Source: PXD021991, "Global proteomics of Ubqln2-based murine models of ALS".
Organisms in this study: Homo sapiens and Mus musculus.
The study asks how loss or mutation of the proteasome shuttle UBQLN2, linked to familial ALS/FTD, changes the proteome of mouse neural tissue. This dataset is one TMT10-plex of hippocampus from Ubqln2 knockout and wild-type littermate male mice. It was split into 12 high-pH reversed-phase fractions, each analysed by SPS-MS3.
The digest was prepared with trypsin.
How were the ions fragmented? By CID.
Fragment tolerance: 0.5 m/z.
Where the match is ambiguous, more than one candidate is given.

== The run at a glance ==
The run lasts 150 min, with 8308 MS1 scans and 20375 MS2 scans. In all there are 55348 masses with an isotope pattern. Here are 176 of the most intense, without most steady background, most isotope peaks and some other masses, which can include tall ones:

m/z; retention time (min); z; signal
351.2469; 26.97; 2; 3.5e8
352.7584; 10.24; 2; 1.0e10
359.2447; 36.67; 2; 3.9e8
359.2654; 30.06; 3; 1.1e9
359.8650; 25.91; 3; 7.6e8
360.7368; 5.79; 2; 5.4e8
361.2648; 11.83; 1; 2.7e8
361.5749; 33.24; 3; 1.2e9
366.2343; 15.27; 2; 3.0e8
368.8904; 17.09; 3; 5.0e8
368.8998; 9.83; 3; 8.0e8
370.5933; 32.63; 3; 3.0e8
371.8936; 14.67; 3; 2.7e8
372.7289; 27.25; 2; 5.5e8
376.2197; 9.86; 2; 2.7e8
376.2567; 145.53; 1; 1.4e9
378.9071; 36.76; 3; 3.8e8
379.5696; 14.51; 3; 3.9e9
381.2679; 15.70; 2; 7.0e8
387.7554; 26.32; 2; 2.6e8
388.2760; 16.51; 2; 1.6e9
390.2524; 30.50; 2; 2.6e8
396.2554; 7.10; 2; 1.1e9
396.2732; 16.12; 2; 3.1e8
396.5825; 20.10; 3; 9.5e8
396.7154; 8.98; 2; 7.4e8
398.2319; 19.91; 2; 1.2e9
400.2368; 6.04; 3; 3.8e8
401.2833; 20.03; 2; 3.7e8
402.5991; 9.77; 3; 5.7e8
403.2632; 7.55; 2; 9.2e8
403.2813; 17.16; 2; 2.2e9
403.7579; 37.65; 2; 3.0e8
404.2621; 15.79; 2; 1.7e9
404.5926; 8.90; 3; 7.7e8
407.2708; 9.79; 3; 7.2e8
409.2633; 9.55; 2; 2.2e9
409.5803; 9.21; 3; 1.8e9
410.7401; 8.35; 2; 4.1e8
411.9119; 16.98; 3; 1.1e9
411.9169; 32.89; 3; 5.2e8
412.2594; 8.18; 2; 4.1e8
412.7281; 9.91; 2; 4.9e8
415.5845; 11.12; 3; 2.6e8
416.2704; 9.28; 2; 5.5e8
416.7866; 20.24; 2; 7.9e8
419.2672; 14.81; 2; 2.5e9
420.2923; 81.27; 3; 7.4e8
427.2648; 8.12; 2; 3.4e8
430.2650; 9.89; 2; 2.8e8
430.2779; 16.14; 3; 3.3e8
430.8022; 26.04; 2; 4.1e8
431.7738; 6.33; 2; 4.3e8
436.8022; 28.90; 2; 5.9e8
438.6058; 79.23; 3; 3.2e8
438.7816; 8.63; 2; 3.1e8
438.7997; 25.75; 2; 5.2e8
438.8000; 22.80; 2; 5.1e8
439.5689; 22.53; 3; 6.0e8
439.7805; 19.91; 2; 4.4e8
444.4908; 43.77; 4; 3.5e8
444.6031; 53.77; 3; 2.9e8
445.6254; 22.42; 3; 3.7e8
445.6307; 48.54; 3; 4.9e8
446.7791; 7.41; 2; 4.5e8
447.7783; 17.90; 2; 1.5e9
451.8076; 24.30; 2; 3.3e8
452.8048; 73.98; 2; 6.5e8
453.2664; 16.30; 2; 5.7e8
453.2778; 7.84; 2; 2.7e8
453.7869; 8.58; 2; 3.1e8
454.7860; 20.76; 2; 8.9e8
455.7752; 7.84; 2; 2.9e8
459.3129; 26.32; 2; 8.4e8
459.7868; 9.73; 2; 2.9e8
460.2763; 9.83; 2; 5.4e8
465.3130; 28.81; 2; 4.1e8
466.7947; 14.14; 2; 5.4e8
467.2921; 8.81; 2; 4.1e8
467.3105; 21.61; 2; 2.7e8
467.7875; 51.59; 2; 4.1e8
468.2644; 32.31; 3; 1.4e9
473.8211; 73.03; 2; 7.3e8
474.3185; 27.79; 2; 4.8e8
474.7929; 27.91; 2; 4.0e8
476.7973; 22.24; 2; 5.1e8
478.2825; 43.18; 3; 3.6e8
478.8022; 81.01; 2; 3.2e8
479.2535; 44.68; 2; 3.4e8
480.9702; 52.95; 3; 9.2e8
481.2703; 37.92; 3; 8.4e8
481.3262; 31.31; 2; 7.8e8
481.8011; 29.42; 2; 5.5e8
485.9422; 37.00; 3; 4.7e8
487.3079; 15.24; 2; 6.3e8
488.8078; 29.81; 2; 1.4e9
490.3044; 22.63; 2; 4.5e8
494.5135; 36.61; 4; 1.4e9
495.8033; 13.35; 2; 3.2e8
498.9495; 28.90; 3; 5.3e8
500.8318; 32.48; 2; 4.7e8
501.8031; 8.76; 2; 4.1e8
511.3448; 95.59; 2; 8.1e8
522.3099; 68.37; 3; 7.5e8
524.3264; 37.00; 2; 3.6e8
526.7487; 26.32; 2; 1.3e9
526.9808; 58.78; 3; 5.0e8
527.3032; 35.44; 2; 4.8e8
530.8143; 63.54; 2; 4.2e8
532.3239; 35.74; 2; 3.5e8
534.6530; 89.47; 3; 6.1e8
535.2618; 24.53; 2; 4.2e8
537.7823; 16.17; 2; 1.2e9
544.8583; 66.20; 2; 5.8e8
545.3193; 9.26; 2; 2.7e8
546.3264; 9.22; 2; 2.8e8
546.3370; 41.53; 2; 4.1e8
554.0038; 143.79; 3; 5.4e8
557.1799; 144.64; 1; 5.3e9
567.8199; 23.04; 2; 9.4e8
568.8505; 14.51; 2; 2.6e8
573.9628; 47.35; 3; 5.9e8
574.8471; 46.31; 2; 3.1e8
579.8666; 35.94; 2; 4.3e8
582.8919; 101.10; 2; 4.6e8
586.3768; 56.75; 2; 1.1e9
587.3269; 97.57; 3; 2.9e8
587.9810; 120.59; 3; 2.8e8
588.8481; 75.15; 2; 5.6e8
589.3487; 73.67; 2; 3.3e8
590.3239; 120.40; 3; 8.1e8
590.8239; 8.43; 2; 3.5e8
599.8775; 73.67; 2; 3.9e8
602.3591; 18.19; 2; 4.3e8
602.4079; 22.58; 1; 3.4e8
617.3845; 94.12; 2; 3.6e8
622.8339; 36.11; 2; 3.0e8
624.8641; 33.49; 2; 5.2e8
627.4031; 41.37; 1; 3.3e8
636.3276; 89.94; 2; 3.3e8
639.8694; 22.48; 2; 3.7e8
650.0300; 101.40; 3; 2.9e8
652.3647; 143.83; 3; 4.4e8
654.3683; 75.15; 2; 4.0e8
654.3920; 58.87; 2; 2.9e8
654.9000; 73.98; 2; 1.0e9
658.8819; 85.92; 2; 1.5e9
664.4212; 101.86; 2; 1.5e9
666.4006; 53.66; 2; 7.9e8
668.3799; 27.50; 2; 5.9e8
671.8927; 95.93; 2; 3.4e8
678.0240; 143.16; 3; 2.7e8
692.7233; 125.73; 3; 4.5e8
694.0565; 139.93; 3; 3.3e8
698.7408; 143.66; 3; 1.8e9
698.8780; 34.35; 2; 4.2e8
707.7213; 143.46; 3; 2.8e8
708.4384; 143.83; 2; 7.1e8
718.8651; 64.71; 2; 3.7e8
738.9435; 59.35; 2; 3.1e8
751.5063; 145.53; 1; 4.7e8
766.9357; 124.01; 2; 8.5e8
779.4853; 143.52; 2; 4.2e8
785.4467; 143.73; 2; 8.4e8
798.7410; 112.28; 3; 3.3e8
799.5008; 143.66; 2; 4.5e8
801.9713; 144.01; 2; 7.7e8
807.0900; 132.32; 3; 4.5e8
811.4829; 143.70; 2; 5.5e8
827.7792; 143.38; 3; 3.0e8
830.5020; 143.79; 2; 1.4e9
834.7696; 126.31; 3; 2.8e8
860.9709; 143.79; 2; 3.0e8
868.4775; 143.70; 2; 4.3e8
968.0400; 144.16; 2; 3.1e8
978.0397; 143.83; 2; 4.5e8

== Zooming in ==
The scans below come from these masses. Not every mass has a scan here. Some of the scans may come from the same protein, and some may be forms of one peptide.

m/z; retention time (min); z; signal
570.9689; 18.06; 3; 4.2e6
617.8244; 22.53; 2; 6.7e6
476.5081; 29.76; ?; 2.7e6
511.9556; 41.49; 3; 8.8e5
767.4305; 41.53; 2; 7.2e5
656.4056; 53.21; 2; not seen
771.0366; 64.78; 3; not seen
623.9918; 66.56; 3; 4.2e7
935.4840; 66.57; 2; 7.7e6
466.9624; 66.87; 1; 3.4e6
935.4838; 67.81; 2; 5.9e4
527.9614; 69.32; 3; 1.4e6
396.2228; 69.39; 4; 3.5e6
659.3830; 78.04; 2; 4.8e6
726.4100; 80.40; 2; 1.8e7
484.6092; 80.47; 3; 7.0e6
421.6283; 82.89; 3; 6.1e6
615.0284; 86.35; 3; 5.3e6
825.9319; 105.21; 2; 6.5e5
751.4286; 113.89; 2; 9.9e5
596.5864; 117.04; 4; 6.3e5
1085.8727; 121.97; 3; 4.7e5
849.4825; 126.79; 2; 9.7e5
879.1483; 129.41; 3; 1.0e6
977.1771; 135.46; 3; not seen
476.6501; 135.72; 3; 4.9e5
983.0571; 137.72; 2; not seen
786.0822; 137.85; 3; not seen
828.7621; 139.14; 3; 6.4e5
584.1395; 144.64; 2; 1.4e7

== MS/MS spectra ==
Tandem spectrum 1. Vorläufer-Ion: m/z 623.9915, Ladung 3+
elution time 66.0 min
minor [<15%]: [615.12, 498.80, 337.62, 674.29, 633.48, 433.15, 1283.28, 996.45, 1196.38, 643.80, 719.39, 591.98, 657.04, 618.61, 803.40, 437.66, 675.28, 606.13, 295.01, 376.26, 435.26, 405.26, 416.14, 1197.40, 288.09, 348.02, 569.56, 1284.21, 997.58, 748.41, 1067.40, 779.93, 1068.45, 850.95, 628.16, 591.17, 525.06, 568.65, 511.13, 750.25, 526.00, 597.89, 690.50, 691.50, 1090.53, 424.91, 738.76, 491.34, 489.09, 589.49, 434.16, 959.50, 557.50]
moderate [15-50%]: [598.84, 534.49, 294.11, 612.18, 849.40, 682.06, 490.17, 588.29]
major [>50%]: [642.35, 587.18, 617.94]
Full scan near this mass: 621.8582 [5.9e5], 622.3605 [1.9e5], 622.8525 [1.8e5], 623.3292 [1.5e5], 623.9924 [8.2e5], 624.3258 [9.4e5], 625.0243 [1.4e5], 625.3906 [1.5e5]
Rank 1: [TMT6plex]-DSGSSSVFAESPGGK[TMT6plex]
Posterior probability: 0.99
Source protein: SRC kinase signaling inhibitor 1 (Srcin1, Q9QWI6)
Fragment ions: 294.11 (y4++); 337.62 (y5++); 376.26 (y1+); 433.15 (y2+); 434.16 (y2+ 13C); 437.66 (y7++); 489.09 (b3+); 490.17 (y3+); 491.34 (y3+ 13C); 498.80 (b8++); 511.13 (y8++); 534.49 (b9++); 587.18 (y4+); 588.29 (y4+ 13C); 598.84 (b10++); 617.94 (parent-H2O+++); 633.48 (b11-H2O++); 642.35 (b11++); 674.29 (y5+); 675.28 (y5+ 13C); 719.39 (b13++); 750.25 (b6+); 803.40 (y6+); 849.40 (b7+); 996.45 (b8+); 997.58 (b8+ 13C); 1067.40 (b9+); 1196.38 (b10+); 1197.40 (b10+ 13C); 1283.28 (b11+); 1284.21 (b11+ 13C)

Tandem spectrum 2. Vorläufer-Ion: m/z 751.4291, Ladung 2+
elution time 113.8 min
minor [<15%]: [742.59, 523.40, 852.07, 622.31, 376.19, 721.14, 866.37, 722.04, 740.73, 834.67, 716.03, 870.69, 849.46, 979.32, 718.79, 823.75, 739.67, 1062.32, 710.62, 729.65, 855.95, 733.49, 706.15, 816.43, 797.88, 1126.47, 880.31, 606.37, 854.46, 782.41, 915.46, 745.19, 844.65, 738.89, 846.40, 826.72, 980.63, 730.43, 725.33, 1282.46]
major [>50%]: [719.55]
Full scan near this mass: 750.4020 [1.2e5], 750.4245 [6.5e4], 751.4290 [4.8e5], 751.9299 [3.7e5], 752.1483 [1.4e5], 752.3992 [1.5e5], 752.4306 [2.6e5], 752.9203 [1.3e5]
Rank 1: [TMT6plex]-FM[Oxidation]EQVVFK[TMT6plex]
Posterior probability: 0.90
Source protein: Actin-related protein 3B (Actr3b, Q641P0)
Fragment ions: 376.19 (y1+); 523.40 (y2+); 622.31 (y3+); 742.59 (parent-H2O++)

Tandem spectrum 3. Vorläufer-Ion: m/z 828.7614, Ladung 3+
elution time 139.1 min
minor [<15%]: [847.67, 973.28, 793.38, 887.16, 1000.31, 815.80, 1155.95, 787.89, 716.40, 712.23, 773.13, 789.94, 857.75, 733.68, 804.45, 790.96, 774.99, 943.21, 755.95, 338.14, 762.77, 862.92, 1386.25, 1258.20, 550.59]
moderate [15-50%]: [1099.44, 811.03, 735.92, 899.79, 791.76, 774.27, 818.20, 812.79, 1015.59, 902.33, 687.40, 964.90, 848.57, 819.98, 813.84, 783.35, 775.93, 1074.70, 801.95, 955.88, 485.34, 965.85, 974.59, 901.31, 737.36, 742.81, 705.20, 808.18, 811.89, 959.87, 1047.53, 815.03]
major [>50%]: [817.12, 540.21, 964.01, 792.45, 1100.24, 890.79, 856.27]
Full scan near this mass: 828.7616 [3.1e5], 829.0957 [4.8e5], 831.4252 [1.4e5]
Rank 1: [TMT6plex]-QLANSLSGVQNQLQSFN[Deamidated]SYR
Posterior probability: 0.85
Source protein: Spectrin beta chain (Sptbn2, Q68FG2)
Fragment ions: 338.14 (y2+); 540.21 (y4+); 687.40 (y5+); 742.81 (y12++); 774.27 (y6+); 791.76 (b13++); 856.27 (b14++ or b6+); 899.79 (b15++); 902.33 (y7+); 964.01 (b16-H2O++); 973.28 (b16++); 1000.31 (b8+); 1015.59 (y8+); 1099.44 (b9+); 1155.95 (b19++)

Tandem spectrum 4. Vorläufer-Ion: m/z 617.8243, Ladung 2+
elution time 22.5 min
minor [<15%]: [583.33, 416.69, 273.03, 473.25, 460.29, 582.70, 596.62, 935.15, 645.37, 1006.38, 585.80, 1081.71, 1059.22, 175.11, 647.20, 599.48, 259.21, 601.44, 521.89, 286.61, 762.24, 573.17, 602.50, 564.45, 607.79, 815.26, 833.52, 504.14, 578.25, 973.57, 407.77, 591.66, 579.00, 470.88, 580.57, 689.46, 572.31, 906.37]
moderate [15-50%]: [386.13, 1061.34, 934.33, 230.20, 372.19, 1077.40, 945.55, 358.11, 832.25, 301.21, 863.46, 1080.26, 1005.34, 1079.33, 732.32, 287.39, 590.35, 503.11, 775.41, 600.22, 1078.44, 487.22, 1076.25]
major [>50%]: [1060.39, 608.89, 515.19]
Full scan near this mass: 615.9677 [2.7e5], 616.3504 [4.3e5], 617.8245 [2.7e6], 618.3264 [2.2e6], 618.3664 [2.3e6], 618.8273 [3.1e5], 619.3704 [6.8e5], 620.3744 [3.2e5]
Rank 1: [TMT6plex]-AAMSGQGIDR
Posterior probability: 0.99
Source protein: Palmitoyl thioesterase CPT1C (Cpt1c, Q8BGD5)
Fragment ions: 175.11 (y1+); 273.03 (a1+ or y2-NH3+); 301.21 (b1+); 372.19 (b2+); 386.13 (y3-NH3+); 460.29 (y4+); 503.11 (b3+); 504.14 (b3+ 13C); 572.31 (b4-H2O+); 590.35 (b4+); 608.89 (parent-H2O++); 645.37 (y6+); 647.20 (b5+); 732.32 (y7+); 775.41 (b6+); 815.26 (b7-NH3+); 832.25 (b7+); 863.46 (y8+); 934.33 (y9+); 935.15 (y9+ 13C); 945.55 (b8+); 1060.39 (b9+); 1061.34 (b9+ 13C)

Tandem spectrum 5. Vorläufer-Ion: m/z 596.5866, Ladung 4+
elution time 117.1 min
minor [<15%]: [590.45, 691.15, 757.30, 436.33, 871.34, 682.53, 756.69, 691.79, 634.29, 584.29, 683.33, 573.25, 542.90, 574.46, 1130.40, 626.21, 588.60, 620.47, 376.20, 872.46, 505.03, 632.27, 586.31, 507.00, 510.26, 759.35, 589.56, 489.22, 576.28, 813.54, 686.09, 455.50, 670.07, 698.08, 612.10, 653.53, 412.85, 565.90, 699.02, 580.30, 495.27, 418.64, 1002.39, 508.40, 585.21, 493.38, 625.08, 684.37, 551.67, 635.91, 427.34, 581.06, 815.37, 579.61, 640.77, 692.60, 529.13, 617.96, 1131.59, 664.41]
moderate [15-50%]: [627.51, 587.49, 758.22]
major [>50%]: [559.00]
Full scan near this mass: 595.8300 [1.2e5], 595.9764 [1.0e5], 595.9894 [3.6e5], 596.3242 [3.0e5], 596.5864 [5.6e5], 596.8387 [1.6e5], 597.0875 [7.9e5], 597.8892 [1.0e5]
Rank 1: [TMT6plex]-TLEGQLMQHPGLGIPRPGPR
Posterior probability: 0.95
Source protein: Unconventional myosin-XVIIIa (Myo18a, Q9JMH9)
Fragment ions: 436.33 (b6++); 510.26 (y10++); 559.00 (y11++); 573.25 (b3+); 627.51 (y12++); 634.29 (b9++); 682.53 (b10++ or y13-H2O++); 691.15 (y13++); 757.30 (y14++); 758.22 (b5+); 759.35 (b5+ 13C); 871.34 (b6+); 872.46 (b6+ 13C); 1002.39 (b7+); 1130.40 (b8+); 1131.59 (b8+ 13C)

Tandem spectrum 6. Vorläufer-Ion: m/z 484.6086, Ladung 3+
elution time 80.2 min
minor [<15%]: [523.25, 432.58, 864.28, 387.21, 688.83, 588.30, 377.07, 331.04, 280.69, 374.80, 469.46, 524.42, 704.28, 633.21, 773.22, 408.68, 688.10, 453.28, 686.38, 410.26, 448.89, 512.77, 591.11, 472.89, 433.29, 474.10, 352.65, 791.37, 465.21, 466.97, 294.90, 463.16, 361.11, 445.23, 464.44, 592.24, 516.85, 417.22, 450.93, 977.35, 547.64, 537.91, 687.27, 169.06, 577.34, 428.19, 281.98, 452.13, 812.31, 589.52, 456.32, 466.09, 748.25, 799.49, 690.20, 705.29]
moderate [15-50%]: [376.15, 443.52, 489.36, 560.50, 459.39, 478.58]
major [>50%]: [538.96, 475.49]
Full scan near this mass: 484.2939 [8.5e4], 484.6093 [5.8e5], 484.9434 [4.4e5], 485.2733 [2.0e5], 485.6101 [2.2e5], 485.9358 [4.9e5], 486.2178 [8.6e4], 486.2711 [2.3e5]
Rank 1: [TMT6plex]-C[Carbamidomethyl]SGVAC[Carbamidomethyl]LVK[TMT6plex]
Posterior probability: 0.99
Source protein: Actin nucleation-promoting factor WASL (Wasl, Q91YD9)
Fragment ions: 352.65 (b5++); 374.80 (y4++); 376.15 (y1+); 377.07 (y1+ 13C); 410.26 (y5++); 432.58 (b6++); 459.39 (y6++); 475.49 (y2+); 478.58 (parent-H2O+++); 489.36 (b7++); 523.25 (y8-NH3++ or y8-H2O++); 538.96 (b8++); 588.30 (y3+); 633.21 (b4+); 704.28 (b5+); 705.29 (b5+ 13C); 864.28 (b6+); 977.35 (b7+)

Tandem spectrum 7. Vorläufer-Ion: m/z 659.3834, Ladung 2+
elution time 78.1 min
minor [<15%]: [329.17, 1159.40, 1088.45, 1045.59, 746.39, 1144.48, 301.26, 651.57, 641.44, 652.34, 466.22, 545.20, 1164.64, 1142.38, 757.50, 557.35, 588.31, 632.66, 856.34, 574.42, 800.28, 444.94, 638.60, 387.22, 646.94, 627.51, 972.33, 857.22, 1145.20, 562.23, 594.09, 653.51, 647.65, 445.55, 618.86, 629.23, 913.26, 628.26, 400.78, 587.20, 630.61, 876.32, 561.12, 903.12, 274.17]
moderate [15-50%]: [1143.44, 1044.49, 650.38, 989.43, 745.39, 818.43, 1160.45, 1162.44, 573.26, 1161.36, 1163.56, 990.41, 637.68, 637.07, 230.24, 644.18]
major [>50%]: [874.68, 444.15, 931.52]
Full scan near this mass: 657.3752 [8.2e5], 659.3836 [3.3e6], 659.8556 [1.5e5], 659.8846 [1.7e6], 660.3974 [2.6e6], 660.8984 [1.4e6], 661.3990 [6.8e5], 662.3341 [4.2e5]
Rank 1: [TMT6plex]-VDETSGLIVR
Posterior probability: 0.99
Source protein: Netrin receptor UNC5C (Unc5c, O08747)
Fragment ions: 274.17 (y2+); 301.26 (a1+); 329.17 (b1+); 387.22 (y3+); 444.15 (b2+); 545.20 (a3+); 557.35 (y5+); 573.26 (b3+); 574.42 (b3+ 13C); 644.18 (y6+); 650.38 (parent-H2O++); 745.39 (y7+); 746.39 (y7+ 13C); 800.28 (b6-H2O+); 818.43 (b6+); 856.34 (y8-H2O+); 874.68 (y8+); 931.52 (b7+); 972.33 (y9-NH3+); 989.43 (y9+); 990.41 (y9+ 13C); 1044.49 (b8+); 1045.59 (b8+ 13C); 1143.44 (b9+); 1144.48 (b9+ 13C)

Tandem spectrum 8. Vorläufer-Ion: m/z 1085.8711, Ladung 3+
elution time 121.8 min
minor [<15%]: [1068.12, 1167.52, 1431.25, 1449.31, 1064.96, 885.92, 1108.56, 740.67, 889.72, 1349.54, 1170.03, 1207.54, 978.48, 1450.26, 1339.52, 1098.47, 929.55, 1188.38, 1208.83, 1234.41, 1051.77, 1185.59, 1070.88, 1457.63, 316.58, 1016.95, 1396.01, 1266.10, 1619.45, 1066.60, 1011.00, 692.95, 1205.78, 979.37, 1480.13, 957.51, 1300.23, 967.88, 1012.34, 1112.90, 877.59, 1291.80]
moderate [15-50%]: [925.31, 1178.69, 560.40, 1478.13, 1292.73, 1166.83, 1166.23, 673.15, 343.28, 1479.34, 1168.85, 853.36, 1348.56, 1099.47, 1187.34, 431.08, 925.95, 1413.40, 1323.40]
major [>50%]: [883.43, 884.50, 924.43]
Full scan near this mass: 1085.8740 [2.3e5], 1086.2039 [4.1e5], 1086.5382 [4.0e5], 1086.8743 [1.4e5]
Rank 1: [TMT6plex]-LPPSTQAPSVN[Deamidated]GVC[Carbamidomethyl]TDTDSSQPLLEQQR
Posterior probability: 0.90
Source protein: Spectrin beta chain (Sptbn2, Q68FG2)
Fragment ions: 343.28 (b1+); 431.08 (y3+); 560.40 (y4+); 673.15 (y5+); 853.36 (b6+); 883.43 (y7+); 884.50 (y7+ 13C); 889.72 (y15++); 924.43 (b7+); 967.88 (y17++); 978.48 (b17++); 1098.47 (y9+); 1108.56 (b9+); 1166.83 (y21++); 1167.52 (y10-H2O+); 1185.59 (y10+); 1187.34 (b21++); 1207.54 (b10+); 1266.10 (y23++); 1291.80 (b23++); 1339.52 (b24-H2O++); 1348.56 (b24++); 1413.40 (b25++); 1457.63 (y27++)

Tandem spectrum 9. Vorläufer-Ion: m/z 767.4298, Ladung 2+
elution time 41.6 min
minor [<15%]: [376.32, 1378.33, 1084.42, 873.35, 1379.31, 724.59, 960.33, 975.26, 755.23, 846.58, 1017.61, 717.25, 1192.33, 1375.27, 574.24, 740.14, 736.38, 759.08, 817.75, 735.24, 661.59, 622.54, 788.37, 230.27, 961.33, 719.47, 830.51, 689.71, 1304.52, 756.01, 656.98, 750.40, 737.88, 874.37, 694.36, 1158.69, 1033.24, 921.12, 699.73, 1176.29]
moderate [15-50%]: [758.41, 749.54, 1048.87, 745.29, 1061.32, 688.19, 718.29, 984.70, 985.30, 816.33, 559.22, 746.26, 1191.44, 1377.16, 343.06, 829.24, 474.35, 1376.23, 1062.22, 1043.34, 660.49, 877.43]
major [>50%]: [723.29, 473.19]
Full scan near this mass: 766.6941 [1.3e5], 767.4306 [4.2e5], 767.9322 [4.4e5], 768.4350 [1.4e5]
Rank 1: [TMT6plex]-LSEEQGSTPK[TMT6plex]
Posterior probability: 0.99
Source protein: Protein FAM13C (Fam13c, Q9DBR2)
Fragment ions: 343.06 (b1+); 473.19 (y2+); 474.35 (y2+ 13C); 559.22 (b3+); 574.24 (y3+); 688.19 (b4+); 718.29 (y5+); 719.47 (y5+ 13C); 758.41 (parent-H2O++); 788.37 (a5+); 816.33 (b5+); 829.24 (y6-NH3+); 873.35 (b6+); 874.37 (b6+ 13C); 960.33 (b7+); 961.33 (b7+ 13C); 975.26 (y7+); 1043.34 (b8-H2O+); 1061.32 (b8+); 1062.22 (b8+ 13C); 1191.44 (y9+); 1192.33 (y9+ 13C)

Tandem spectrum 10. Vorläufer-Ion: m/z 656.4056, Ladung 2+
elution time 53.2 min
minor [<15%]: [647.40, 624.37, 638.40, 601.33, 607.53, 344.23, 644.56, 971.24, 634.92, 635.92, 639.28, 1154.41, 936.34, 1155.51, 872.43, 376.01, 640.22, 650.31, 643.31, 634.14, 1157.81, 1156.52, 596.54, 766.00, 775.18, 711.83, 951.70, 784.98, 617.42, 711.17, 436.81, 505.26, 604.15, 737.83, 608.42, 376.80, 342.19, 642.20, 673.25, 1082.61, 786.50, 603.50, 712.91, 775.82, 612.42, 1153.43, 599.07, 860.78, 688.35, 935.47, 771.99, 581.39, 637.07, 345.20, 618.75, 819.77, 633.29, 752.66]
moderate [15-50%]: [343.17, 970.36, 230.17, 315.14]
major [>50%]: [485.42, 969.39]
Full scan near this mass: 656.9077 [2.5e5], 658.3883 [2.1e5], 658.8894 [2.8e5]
Rank 1: [TMT6plex]-LPPSSPQK[TMT6plex]
Posterior probability: 0.98
Source protein: SRC kinase signaling inhibitor 1 (Srcin1, Q9QWI6)
Fragment ions: 315.14 (a1+); 343.17 (b1+); 376.01 (y1+); 436.81 (y6++); 485.42 (y7++); 601.33 (y3+); 624.37 (b4+); 647.40 (parent-H2O++); 711.17 (b5+); 872.43 (y6+); 936.34 (b7+); 969.39 (y7+); 970.36 (y7+ 13C)

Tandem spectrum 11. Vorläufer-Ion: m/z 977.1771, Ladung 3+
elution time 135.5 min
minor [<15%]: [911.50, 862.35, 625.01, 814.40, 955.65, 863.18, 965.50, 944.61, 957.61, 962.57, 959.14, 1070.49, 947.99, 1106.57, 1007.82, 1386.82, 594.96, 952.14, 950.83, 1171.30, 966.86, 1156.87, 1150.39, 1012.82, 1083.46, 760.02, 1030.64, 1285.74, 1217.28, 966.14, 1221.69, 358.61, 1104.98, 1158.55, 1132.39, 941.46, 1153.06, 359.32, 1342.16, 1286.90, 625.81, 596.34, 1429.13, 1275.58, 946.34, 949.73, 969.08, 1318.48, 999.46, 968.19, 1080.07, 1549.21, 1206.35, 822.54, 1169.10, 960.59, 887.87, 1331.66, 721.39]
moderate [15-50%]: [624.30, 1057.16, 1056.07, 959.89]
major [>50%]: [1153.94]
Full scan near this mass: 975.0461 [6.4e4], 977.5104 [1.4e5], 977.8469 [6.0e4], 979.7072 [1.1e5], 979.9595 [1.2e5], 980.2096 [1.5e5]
Rank 1: [TMT6plex]-EPPAPPPPPPPPPPPPLPTYASC[Carbamidomethyl]SSR
Posterior probability: 0.90
Source protein: WAS/WASL-interacting protein family member 3 (Wipf3, P0C7L0)
Fragment ions: 359.32 (b1+); 624.30 (b4+); 721.39 (b5+); 814.40 (y15++); 862.35 (y16++); 959.89 (y18++); 1056.07 (y20++); 1104.98 (y21++); 1153.94 (y22++); 1285.74 (b11-H2O+); 1286.90 (b11-H2O+ 13C)

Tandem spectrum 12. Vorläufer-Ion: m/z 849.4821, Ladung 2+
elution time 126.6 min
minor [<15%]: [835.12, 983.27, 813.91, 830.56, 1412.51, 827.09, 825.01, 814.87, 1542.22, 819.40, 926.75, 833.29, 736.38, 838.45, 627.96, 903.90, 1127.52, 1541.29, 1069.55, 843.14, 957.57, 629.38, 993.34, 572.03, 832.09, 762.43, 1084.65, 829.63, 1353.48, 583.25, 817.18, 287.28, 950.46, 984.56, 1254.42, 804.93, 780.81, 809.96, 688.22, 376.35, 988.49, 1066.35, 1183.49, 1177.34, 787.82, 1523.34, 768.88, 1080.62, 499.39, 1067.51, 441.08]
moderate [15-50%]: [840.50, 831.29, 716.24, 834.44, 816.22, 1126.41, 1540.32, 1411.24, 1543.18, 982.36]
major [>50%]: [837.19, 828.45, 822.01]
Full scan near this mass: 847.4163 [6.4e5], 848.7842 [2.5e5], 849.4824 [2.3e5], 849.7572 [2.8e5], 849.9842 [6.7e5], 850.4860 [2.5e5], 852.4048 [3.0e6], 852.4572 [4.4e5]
Rank 1: [TMT6plex]-GPGMGSPLASVAVVAR
Posterior probability: 0.99
Source protein: N(6)-L-threonylcarbamoyladenine synthase (Osgep, A0A0R4J1Y3)
Fragment ions: 287.28 (b1+); 441.08 (b3+); 572.03 (b4+); 629.38 (b5+ or y13++); 688.22 (a6+); 716.24 (b6+); 840.50 (parent-H2O++); 982.36 (y10+); 1066.35 (b10-H2O+); 1069.55 (y11+); 1084.65 (b10+); 1126.41 (y12+); 1127.52 (y12+ 13C); 1183.49 (b11+); 1254.42 (b12+); 1353.48 (b13+)

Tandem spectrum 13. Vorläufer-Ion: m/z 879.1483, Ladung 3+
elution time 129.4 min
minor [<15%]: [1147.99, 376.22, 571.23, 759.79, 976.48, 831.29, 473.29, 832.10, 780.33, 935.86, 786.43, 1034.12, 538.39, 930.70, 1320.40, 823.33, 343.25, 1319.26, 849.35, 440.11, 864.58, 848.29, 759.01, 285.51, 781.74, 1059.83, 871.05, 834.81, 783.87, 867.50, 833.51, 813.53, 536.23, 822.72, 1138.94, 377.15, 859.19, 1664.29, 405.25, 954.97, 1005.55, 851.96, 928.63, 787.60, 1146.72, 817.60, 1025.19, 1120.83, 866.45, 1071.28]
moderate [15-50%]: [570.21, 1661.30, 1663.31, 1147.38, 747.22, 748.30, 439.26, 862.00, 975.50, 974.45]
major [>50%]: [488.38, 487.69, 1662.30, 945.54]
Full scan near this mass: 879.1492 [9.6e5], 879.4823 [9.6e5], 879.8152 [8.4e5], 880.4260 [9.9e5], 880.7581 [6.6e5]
Rank 1: TAVAPPPLPGANNSGSETPPPLPPK[TMT6plex]
Posterior probability: 0.99
Source protein: WAS/WASL-interacting protein family member 3 (Wipf3, P0C7L0)
Fragment ions: 285.51 (y3++); 376.22 (y1+); 377.15 (y1+ 13C); 439.26 (y6++); 473.29 (y2+); 487.69 (y7++); 538.39 (y8++); 570.21 (y3+); 571.23 (y3+ 13C); 747.22 (b8+); 780.33 (y5+); 831.29 (b18++); 935.86 (y17-H2O++); 974.45 (y7+); 1147.38 (y21++)

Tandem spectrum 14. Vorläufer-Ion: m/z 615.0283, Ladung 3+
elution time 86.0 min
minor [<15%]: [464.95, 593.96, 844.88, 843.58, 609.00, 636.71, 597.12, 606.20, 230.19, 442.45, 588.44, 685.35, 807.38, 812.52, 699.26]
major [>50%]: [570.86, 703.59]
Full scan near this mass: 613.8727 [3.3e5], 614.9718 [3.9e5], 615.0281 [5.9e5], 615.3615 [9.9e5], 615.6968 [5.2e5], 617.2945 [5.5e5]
Rank 1: [TMT6plex]-VLEK[TMT6plex]PDPGSLSSR
Posterior probability: 0.90
Source protein: Brain-enriched guanylate kinase-associated protein (Begain, Q68EF6)
Fragment ions: 442.45 (b2+); 464.95 (b4++); 570.86 (b6++); 636.71 (y10++); 703.59 (y7+)

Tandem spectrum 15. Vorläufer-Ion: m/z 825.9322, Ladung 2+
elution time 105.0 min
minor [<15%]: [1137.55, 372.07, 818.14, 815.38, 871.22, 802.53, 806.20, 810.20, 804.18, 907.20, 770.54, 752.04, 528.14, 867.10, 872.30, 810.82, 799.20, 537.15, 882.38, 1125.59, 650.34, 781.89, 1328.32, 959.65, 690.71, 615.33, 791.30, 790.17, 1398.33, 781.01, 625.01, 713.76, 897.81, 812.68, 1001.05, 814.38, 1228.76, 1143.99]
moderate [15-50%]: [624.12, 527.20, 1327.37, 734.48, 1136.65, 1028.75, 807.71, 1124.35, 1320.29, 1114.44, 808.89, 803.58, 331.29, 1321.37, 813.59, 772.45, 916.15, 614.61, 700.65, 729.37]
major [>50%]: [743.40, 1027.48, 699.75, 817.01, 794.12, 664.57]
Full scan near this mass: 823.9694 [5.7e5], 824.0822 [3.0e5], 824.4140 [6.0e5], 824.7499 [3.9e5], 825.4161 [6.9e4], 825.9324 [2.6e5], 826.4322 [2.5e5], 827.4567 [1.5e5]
Rank 1: [TMT6plex]-TPVDQTGVSGGVASF
Posterior probability: 0.99
Source protein: Receptor-type tyrosine-protein phosphatase delta (Ptprd, Q64487)
Fragment ions: 527.20 (b3+); 528.14 (b3+ 13C); 537.15 (y6+); 624.12 (y7+); 625.01 (y7+ 13C); 817.01 (parent-H2O++); 871.22 (b6+); 1027.48 (b8+); 1114.44 (b9+); 1124.35 (y12+)

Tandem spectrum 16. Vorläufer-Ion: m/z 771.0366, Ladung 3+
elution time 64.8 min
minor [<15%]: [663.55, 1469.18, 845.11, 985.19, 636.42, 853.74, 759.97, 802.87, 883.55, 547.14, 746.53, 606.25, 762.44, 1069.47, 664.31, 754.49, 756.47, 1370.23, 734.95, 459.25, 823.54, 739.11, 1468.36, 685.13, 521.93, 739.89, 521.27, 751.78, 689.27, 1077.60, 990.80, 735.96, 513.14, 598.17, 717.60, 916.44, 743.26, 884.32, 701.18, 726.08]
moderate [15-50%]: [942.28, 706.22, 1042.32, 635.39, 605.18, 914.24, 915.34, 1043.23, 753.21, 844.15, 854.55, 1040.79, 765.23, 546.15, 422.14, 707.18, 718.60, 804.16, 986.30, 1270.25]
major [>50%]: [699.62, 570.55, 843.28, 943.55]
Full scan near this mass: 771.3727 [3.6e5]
Rank 1: [TMT6plex]-TC[Carbamidomethyl]NPPDAGPMVVHC[Carbamidomethyl]SAGVGR
Posterior probability: 0.99
Source protein: Receptor-type tyrosine-protein phosphatase delta (Ptprd, Q64487)
Fragment ions: 422.14 (y8++); 459.25 (y5+); 521.27 (y10++); 546.15 (y6+); 605.18 (b3+); 606.25 (b3+ 13C); 635.39 (y12++); 663.55 (y13++); 685.13 (b11++ or b4-NH3+); 689.27 (y7-NH3+); 699.62 (y14++); 706.22 (y7+); 707.18 (y7+ 13C); 734.95 (b12++); 765.23 (parent-H2O+++); 843.28 (y8+); 844.15 (y8+ 13C); 853.74 (y17++); 883.55 (b14++); 914.24 (b6+); 942.28 (y9+); 985.19 (b7+); 1040.79 (b18++); 1042.32 (b8+); 1043.23 (b8+ 13C); 1069.47 (b19++)

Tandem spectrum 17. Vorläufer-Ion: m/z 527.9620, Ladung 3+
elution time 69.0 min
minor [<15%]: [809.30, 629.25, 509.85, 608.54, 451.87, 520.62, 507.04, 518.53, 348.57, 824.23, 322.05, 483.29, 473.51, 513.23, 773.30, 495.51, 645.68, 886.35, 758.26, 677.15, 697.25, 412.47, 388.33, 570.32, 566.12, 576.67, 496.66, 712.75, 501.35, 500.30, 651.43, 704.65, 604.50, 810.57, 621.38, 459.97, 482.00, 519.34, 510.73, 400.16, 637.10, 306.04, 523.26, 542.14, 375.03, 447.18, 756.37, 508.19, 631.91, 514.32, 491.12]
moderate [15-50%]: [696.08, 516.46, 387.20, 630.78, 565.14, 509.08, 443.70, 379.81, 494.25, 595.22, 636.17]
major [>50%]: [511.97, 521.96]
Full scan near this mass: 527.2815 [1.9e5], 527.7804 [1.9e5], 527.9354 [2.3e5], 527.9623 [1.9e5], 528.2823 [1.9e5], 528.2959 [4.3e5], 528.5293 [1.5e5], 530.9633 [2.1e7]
Rank 1: [TMT6plex]-HLDTLHNFVTR
Posterior probability: 0.99
Source protein: Dystonin (Dst, Q91ZU6)
Fragment ions: 348.57 (b4++); 375.03 (y3+); 387.20 (y6++); 443.70 (y7++); 473.51 (b6++); 494.25 (y8++); 595.22 (b3+); 636.17 (y5+); 637.10 (y5+ 13C); 696.08 (b4+ or b10-NH3++); 773.30 (y6+); 809.30 (b5+); 886.35 (y7+)

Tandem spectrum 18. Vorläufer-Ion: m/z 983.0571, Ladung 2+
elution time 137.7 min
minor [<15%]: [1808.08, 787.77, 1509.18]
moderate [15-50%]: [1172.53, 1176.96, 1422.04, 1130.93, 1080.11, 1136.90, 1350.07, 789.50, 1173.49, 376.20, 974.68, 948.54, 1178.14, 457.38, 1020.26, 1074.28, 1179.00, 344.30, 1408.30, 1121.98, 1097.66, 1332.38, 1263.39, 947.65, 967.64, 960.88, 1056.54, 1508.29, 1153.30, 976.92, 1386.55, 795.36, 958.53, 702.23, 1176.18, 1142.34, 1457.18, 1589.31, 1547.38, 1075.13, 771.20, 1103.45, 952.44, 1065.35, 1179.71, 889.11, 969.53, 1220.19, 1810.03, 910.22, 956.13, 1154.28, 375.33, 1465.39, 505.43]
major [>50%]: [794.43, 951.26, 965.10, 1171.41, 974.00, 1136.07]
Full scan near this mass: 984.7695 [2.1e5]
Rank 1: [TMT6plex]-NITGSSPVADFSAIK[TMT6plex]
Posterior probability: 0.99
Source protein: Epidermal growth factor receptor substrate 15 (Eps15, P42567)
Fragment ions: 344.30 (b1+); 376.20 (y1+); 457.38 (b2+); 702.23 (b5+); 789.50 (b6+); 794.43 (y5+); 795.36 (y5+ 13C); 967.64 (b8-H2O+); 974.00 (parent-H2O++); 1056.54 (b9+); 1176.96 (y9+); 1178.14 (y9+ 13C)

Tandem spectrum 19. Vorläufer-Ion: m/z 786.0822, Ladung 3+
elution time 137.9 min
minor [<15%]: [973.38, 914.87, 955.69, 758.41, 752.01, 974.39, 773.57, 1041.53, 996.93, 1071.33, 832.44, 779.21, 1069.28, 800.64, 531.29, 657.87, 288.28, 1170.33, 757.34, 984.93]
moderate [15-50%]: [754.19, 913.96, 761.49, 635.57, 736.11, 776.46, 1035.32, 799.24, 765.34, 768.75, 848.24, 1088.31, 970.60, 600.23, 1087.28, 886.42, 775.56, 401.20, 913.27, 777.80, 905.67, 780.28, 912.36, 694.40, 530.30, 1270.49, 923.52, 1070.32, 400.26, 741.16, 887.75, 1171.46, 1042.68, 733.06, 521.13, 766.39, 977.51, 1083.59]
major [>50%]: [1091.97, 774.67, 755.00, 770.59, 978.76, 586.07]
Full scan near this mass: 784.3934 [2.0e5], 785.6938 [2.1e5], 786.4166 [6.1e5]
Rank 1: [TMT6plex]-AEIGQAIEEVNSNNQELLR
Posterior probability: 0.99
Source protein: Kinesin-like protein KIFC3 (Kifc3, O35231)
Fragment ions: 288.28 (y2+); 401.20 (y3+); 530.30 (y4+); 586.07 (b9++); 600.23 (b4+); 635.57 (b10++); 736.11 (b12++); 779.21 (y13++); 780.28 (parent-H2O+++); 799.24 (b6+); 886.42 (y7+); 912.36 (b7+); 913.96 (b15++); 973.38 (y8+); 978.76 (b16++); 1041.53 (b8+); 1087.28 (y9+); 1091.97 (b18++); 1170.33 (b9+)

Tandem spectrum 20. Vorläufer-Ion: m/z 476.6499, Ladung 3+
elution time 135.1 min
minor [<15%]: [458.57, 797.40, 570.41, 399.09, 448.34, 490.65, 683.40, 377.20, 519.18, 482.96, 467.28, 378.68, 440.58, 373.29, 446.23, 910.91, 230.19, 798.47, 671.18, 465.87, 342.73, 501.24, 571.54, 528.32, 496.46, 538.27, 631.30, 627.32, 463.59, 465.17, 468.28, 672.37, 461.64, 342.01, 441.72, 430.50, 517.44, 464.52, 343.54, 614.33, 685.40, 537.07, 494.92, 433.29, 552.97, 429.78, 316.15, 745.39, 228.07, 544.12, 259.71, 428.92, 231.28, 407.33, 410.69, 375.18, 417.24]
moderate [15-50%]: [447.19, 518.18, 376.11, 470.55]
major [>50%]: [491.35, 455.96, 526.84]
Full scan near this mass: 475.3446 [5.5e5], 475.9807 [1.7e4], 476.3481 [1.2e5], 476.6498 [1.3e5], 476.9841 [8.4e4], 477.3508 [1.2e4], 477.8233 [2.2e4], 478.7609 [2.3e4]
Rank 1: [TMT6plex]-LQVINLAAK[TMT6plex]
Posterior probability: 0.99
Source protein: AP-3 complex subunit beta-2 (Ap3b2, Q9JME5)
Fragment ions: 373.29 (y5++); 376.11 (y1+); 377.20 (y1+ 13C); 447.19 (y2+); 448.34 (y2+ 13C); 455.96 (b6++); 491.35 (b7++); 501.24 (y3-NH3+); 518.18 (y3+); 519.18 (y3+ 13C); 526.84 (b8++); 570.41 (b3+); 571.54 (b3+ 13C); 631.30 (y4+); 683.40 (b4+); 797.40 (b5+); 798.47 (b5+ 13C)

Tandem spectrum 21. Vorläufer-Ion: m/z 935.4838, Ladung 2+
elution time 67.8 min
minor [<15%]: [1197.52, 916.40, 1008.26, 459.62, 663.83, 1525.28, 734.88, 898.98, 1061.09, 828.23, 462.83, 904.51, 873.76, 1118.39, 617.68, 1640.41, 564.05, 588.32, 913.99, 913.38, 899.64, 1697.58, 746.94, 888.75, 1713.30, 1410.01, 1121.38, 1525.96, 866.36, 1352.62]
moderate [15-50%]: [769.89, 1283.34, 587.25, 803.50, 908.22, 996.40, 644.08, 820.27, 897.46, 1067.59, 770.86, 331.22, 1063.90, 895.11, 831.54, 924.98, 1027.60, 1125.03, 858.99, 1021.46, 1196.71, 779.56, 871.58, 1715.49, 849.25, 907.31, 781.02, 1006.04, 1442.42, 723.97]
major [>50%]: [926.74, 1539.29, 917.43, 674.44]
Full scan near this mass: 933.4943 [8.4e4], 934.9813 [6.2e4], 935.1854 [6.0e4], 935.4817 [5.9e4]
Same neutral mass as scan 1, at another charge, but 2 min later. Recurring here: that scan's b7+, b8+, b9+, b10+, b11+, y4+, y5+ and y6+.
Rank 1: [TMT6plex]-DSGSSSVFAESPGGK[TMT6plex]
Posterior probability: 0.90
Source protein: SRC kinase signaling inhibitor 1 (Srcin1, Q9QWI6)
Fragment ions: 587.25 (y4+); 588.32 (y4+ 13C); 674.44 (y5+); 803.50 (y6+); 849.25 (b7+); 926.74 (parent-H2O++); 996.40 (b8+); 1021.46 (y8+); 1067.59 (b9+); 1196.71 (b10+); 1197.52 (b10+ 13C); 1283.34 (b11+); 1525.96 (y14+)

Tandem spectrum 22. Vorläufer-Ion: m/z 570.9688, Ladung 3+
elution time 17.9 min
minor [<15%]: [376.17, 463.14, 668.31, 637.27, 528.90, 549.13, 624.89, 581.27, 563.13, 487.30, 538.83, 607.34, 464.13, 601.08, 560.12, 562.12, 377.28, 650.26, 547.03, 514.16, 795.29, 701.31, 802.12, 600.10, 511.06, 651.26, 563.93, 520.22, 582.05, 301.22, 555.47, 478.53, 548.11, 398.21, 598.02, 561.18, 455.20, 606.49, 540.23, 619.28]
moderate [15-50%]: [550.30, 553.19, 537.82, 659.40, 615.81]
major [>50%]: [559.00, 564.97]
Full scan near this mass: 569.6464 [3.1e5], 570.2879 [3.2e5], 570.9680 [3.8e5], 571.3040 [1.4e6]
Rank 1: [TMT6plex]-APSDTTNGTSSSK[TMT6plex]
Posterior probability: 0.99
Source protein: MAP/microtubule affinity-regulating kinase 4 (Mark4, Q8CIP4)
Fragment ions: 376.17 (y1+); 377.28 (y1+ 13C); 463.14 (y2+); 464.13 (y2+ 13C); 487.30 (b8++); 528.90 (b9-H2O++); 537.82 (b9++); 550.30 (y3+); 564.97 (parent-H2O+++); 581.27 (b10++); 615.81 (b11-H2O++); 624.89 (b11++); 637.27 (y4+); 659.40 (b12-H2O++); 668.31 (b12++)

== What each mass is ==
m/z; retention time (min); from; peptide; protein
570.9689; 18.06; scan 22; [TMT6plex]-APSDTTNGTSSSK[TMT6plex]; Mark4
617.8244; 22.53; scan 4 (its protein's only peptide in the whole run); [TMT6plex]-AAMSGQGIDR; Cpt1c (rests on one peptide)
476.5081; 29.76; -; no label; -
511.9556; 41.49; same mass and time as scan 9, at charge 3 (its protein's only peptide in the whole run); [TMT6plex]-LSEEQGSTPK[TMT6plex]; Fam13c (rests on one peptide)
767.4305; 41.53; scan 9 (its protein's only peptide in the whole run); [TMT6plex]-LSEEQGSTPK[TMT6plex]; Fam13c (rests on one peptide)
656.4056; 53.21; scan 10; [TMT6plex]-LPPSSPQK[TMT6plex]; Srcin1
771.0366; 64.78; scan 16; [TMT6plex]-TC[Carbamidomethyl]NPPDAGPMVVHC[Carbamidomethyl]SAGVGR; Ptprd
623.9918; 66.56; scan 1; [TMT6plex]-DSGSSSVFAESPGGK[TMT6plex]; Srcin1
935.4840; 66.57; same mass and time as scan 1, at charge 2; [TMT6plex]-DSGSSSVFAESPGGK[TMT6plex]; Srcin1
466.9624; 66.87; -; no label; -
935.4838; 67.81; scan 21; [TMT6plex]-DSGSSSVFAESPGGK[TMT6plex]; Srcin1
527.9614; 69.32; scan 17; [TMT6plex]-HLDTLHNFVTR; Dst
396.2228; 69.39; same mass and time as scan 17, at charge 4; [TMT6plex]-HLDTLHNFVTR; Dst
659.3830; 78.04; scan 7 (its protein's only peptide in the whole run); [TMT6plex]-VDETSGLIVR; Unc5c (rests on one peptide)
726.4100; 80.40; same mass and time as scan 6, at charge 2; [TMT6plex]-C[Carbamidomethyl]SGVAC[Carbamidomethyl]LVK[TMT6plex]; Wasl
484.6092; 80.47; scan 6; [TMT6plex]-C[Carbamidomethyl]SGVAC[Carbamidomethyl]LVK[TMT6plex]; Wasl
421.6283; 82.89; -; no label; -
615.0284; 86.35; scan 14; [TMT6plex]-VLEK[TMT6plex]PDPGSLSSR; Begain
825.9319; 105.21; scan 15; [TMT6plex]-TPVDQTGVSGGVASF; Ptprd
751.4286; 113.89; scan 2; [TMT6plex]-FM[Oxidation]EQVVFK[TMT6plex]; Actr3b
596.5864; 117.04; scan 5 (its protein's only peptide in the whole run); [TMT6plex]-TLEGQLMQHPGLGIPRPGPR; Myo18a (rests on one peptide)
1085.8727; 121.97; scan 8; [TMT6plex]-LPPSTQAPSVN[Deamidated]GVC[Carbamidomethyl]TDTDSSQPLLEQQR; Sptbn2
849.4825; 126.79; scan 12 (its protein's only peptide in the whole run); [TMT6plex]-GPGMGSPLASVAVVAR; Osgep (rests on one peptide)
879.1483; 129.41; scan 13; TAVAPPPLPGANNSGSETPPPLPPK[TMT6plex]; Wipf3
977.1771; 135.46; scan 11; [TMT6plex]-EPPAPPPPPPPPPPPPLPTYASC[Carbamidomethyl]SSR; Wipf3
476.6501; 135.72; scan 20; [TMT6plex]-LQVINLAAK[TMT6plex]; Ap3b2
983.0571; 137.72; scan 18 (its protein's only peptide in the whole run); [TMT6plex]-NITGSSPVADFSAIK[TMT6plex]; Eps15 (rests on one peptide)
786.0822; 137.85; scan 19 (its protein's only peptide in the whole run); [TMT6plex]-AEIGQAIEEVNSNNQELLR; Kifc3 (rests on one peptide)
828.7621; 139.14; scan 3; [TMT6plex]-QLANSLSGVQNQLQSFN[Deamidated]SYR; Sptbn2
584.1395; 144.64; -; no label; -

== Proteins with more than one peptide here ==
- Scans 1, 10 and 21: 2 peptides of SRC kinase signaling inhibitor 1 (Srcin1, Q9QWI6). These scans cover residues 536-543 and 578-592 of its 1250 residues.
- Scans 3 and 8: 2 peptides of Spectrin beta chain (Sptbn2, Q68FG2). These scans cover residues 332-351 and 2130-2157 of its 2388 residues.
- Scans 11 and 13: 2 peptides of WAS/WASL-interacting protein family member 3 (Wipf3, P0C7L0). These scans cover residues 295-345 of its 485 residues.
- Scans 15 and 16: 2 peptides of Receptor-type tyrosine-protein phosphatase delta (Ptprd, Q64487). These scans cover residues 29-43 and 1540-1559 of its 1912 residues.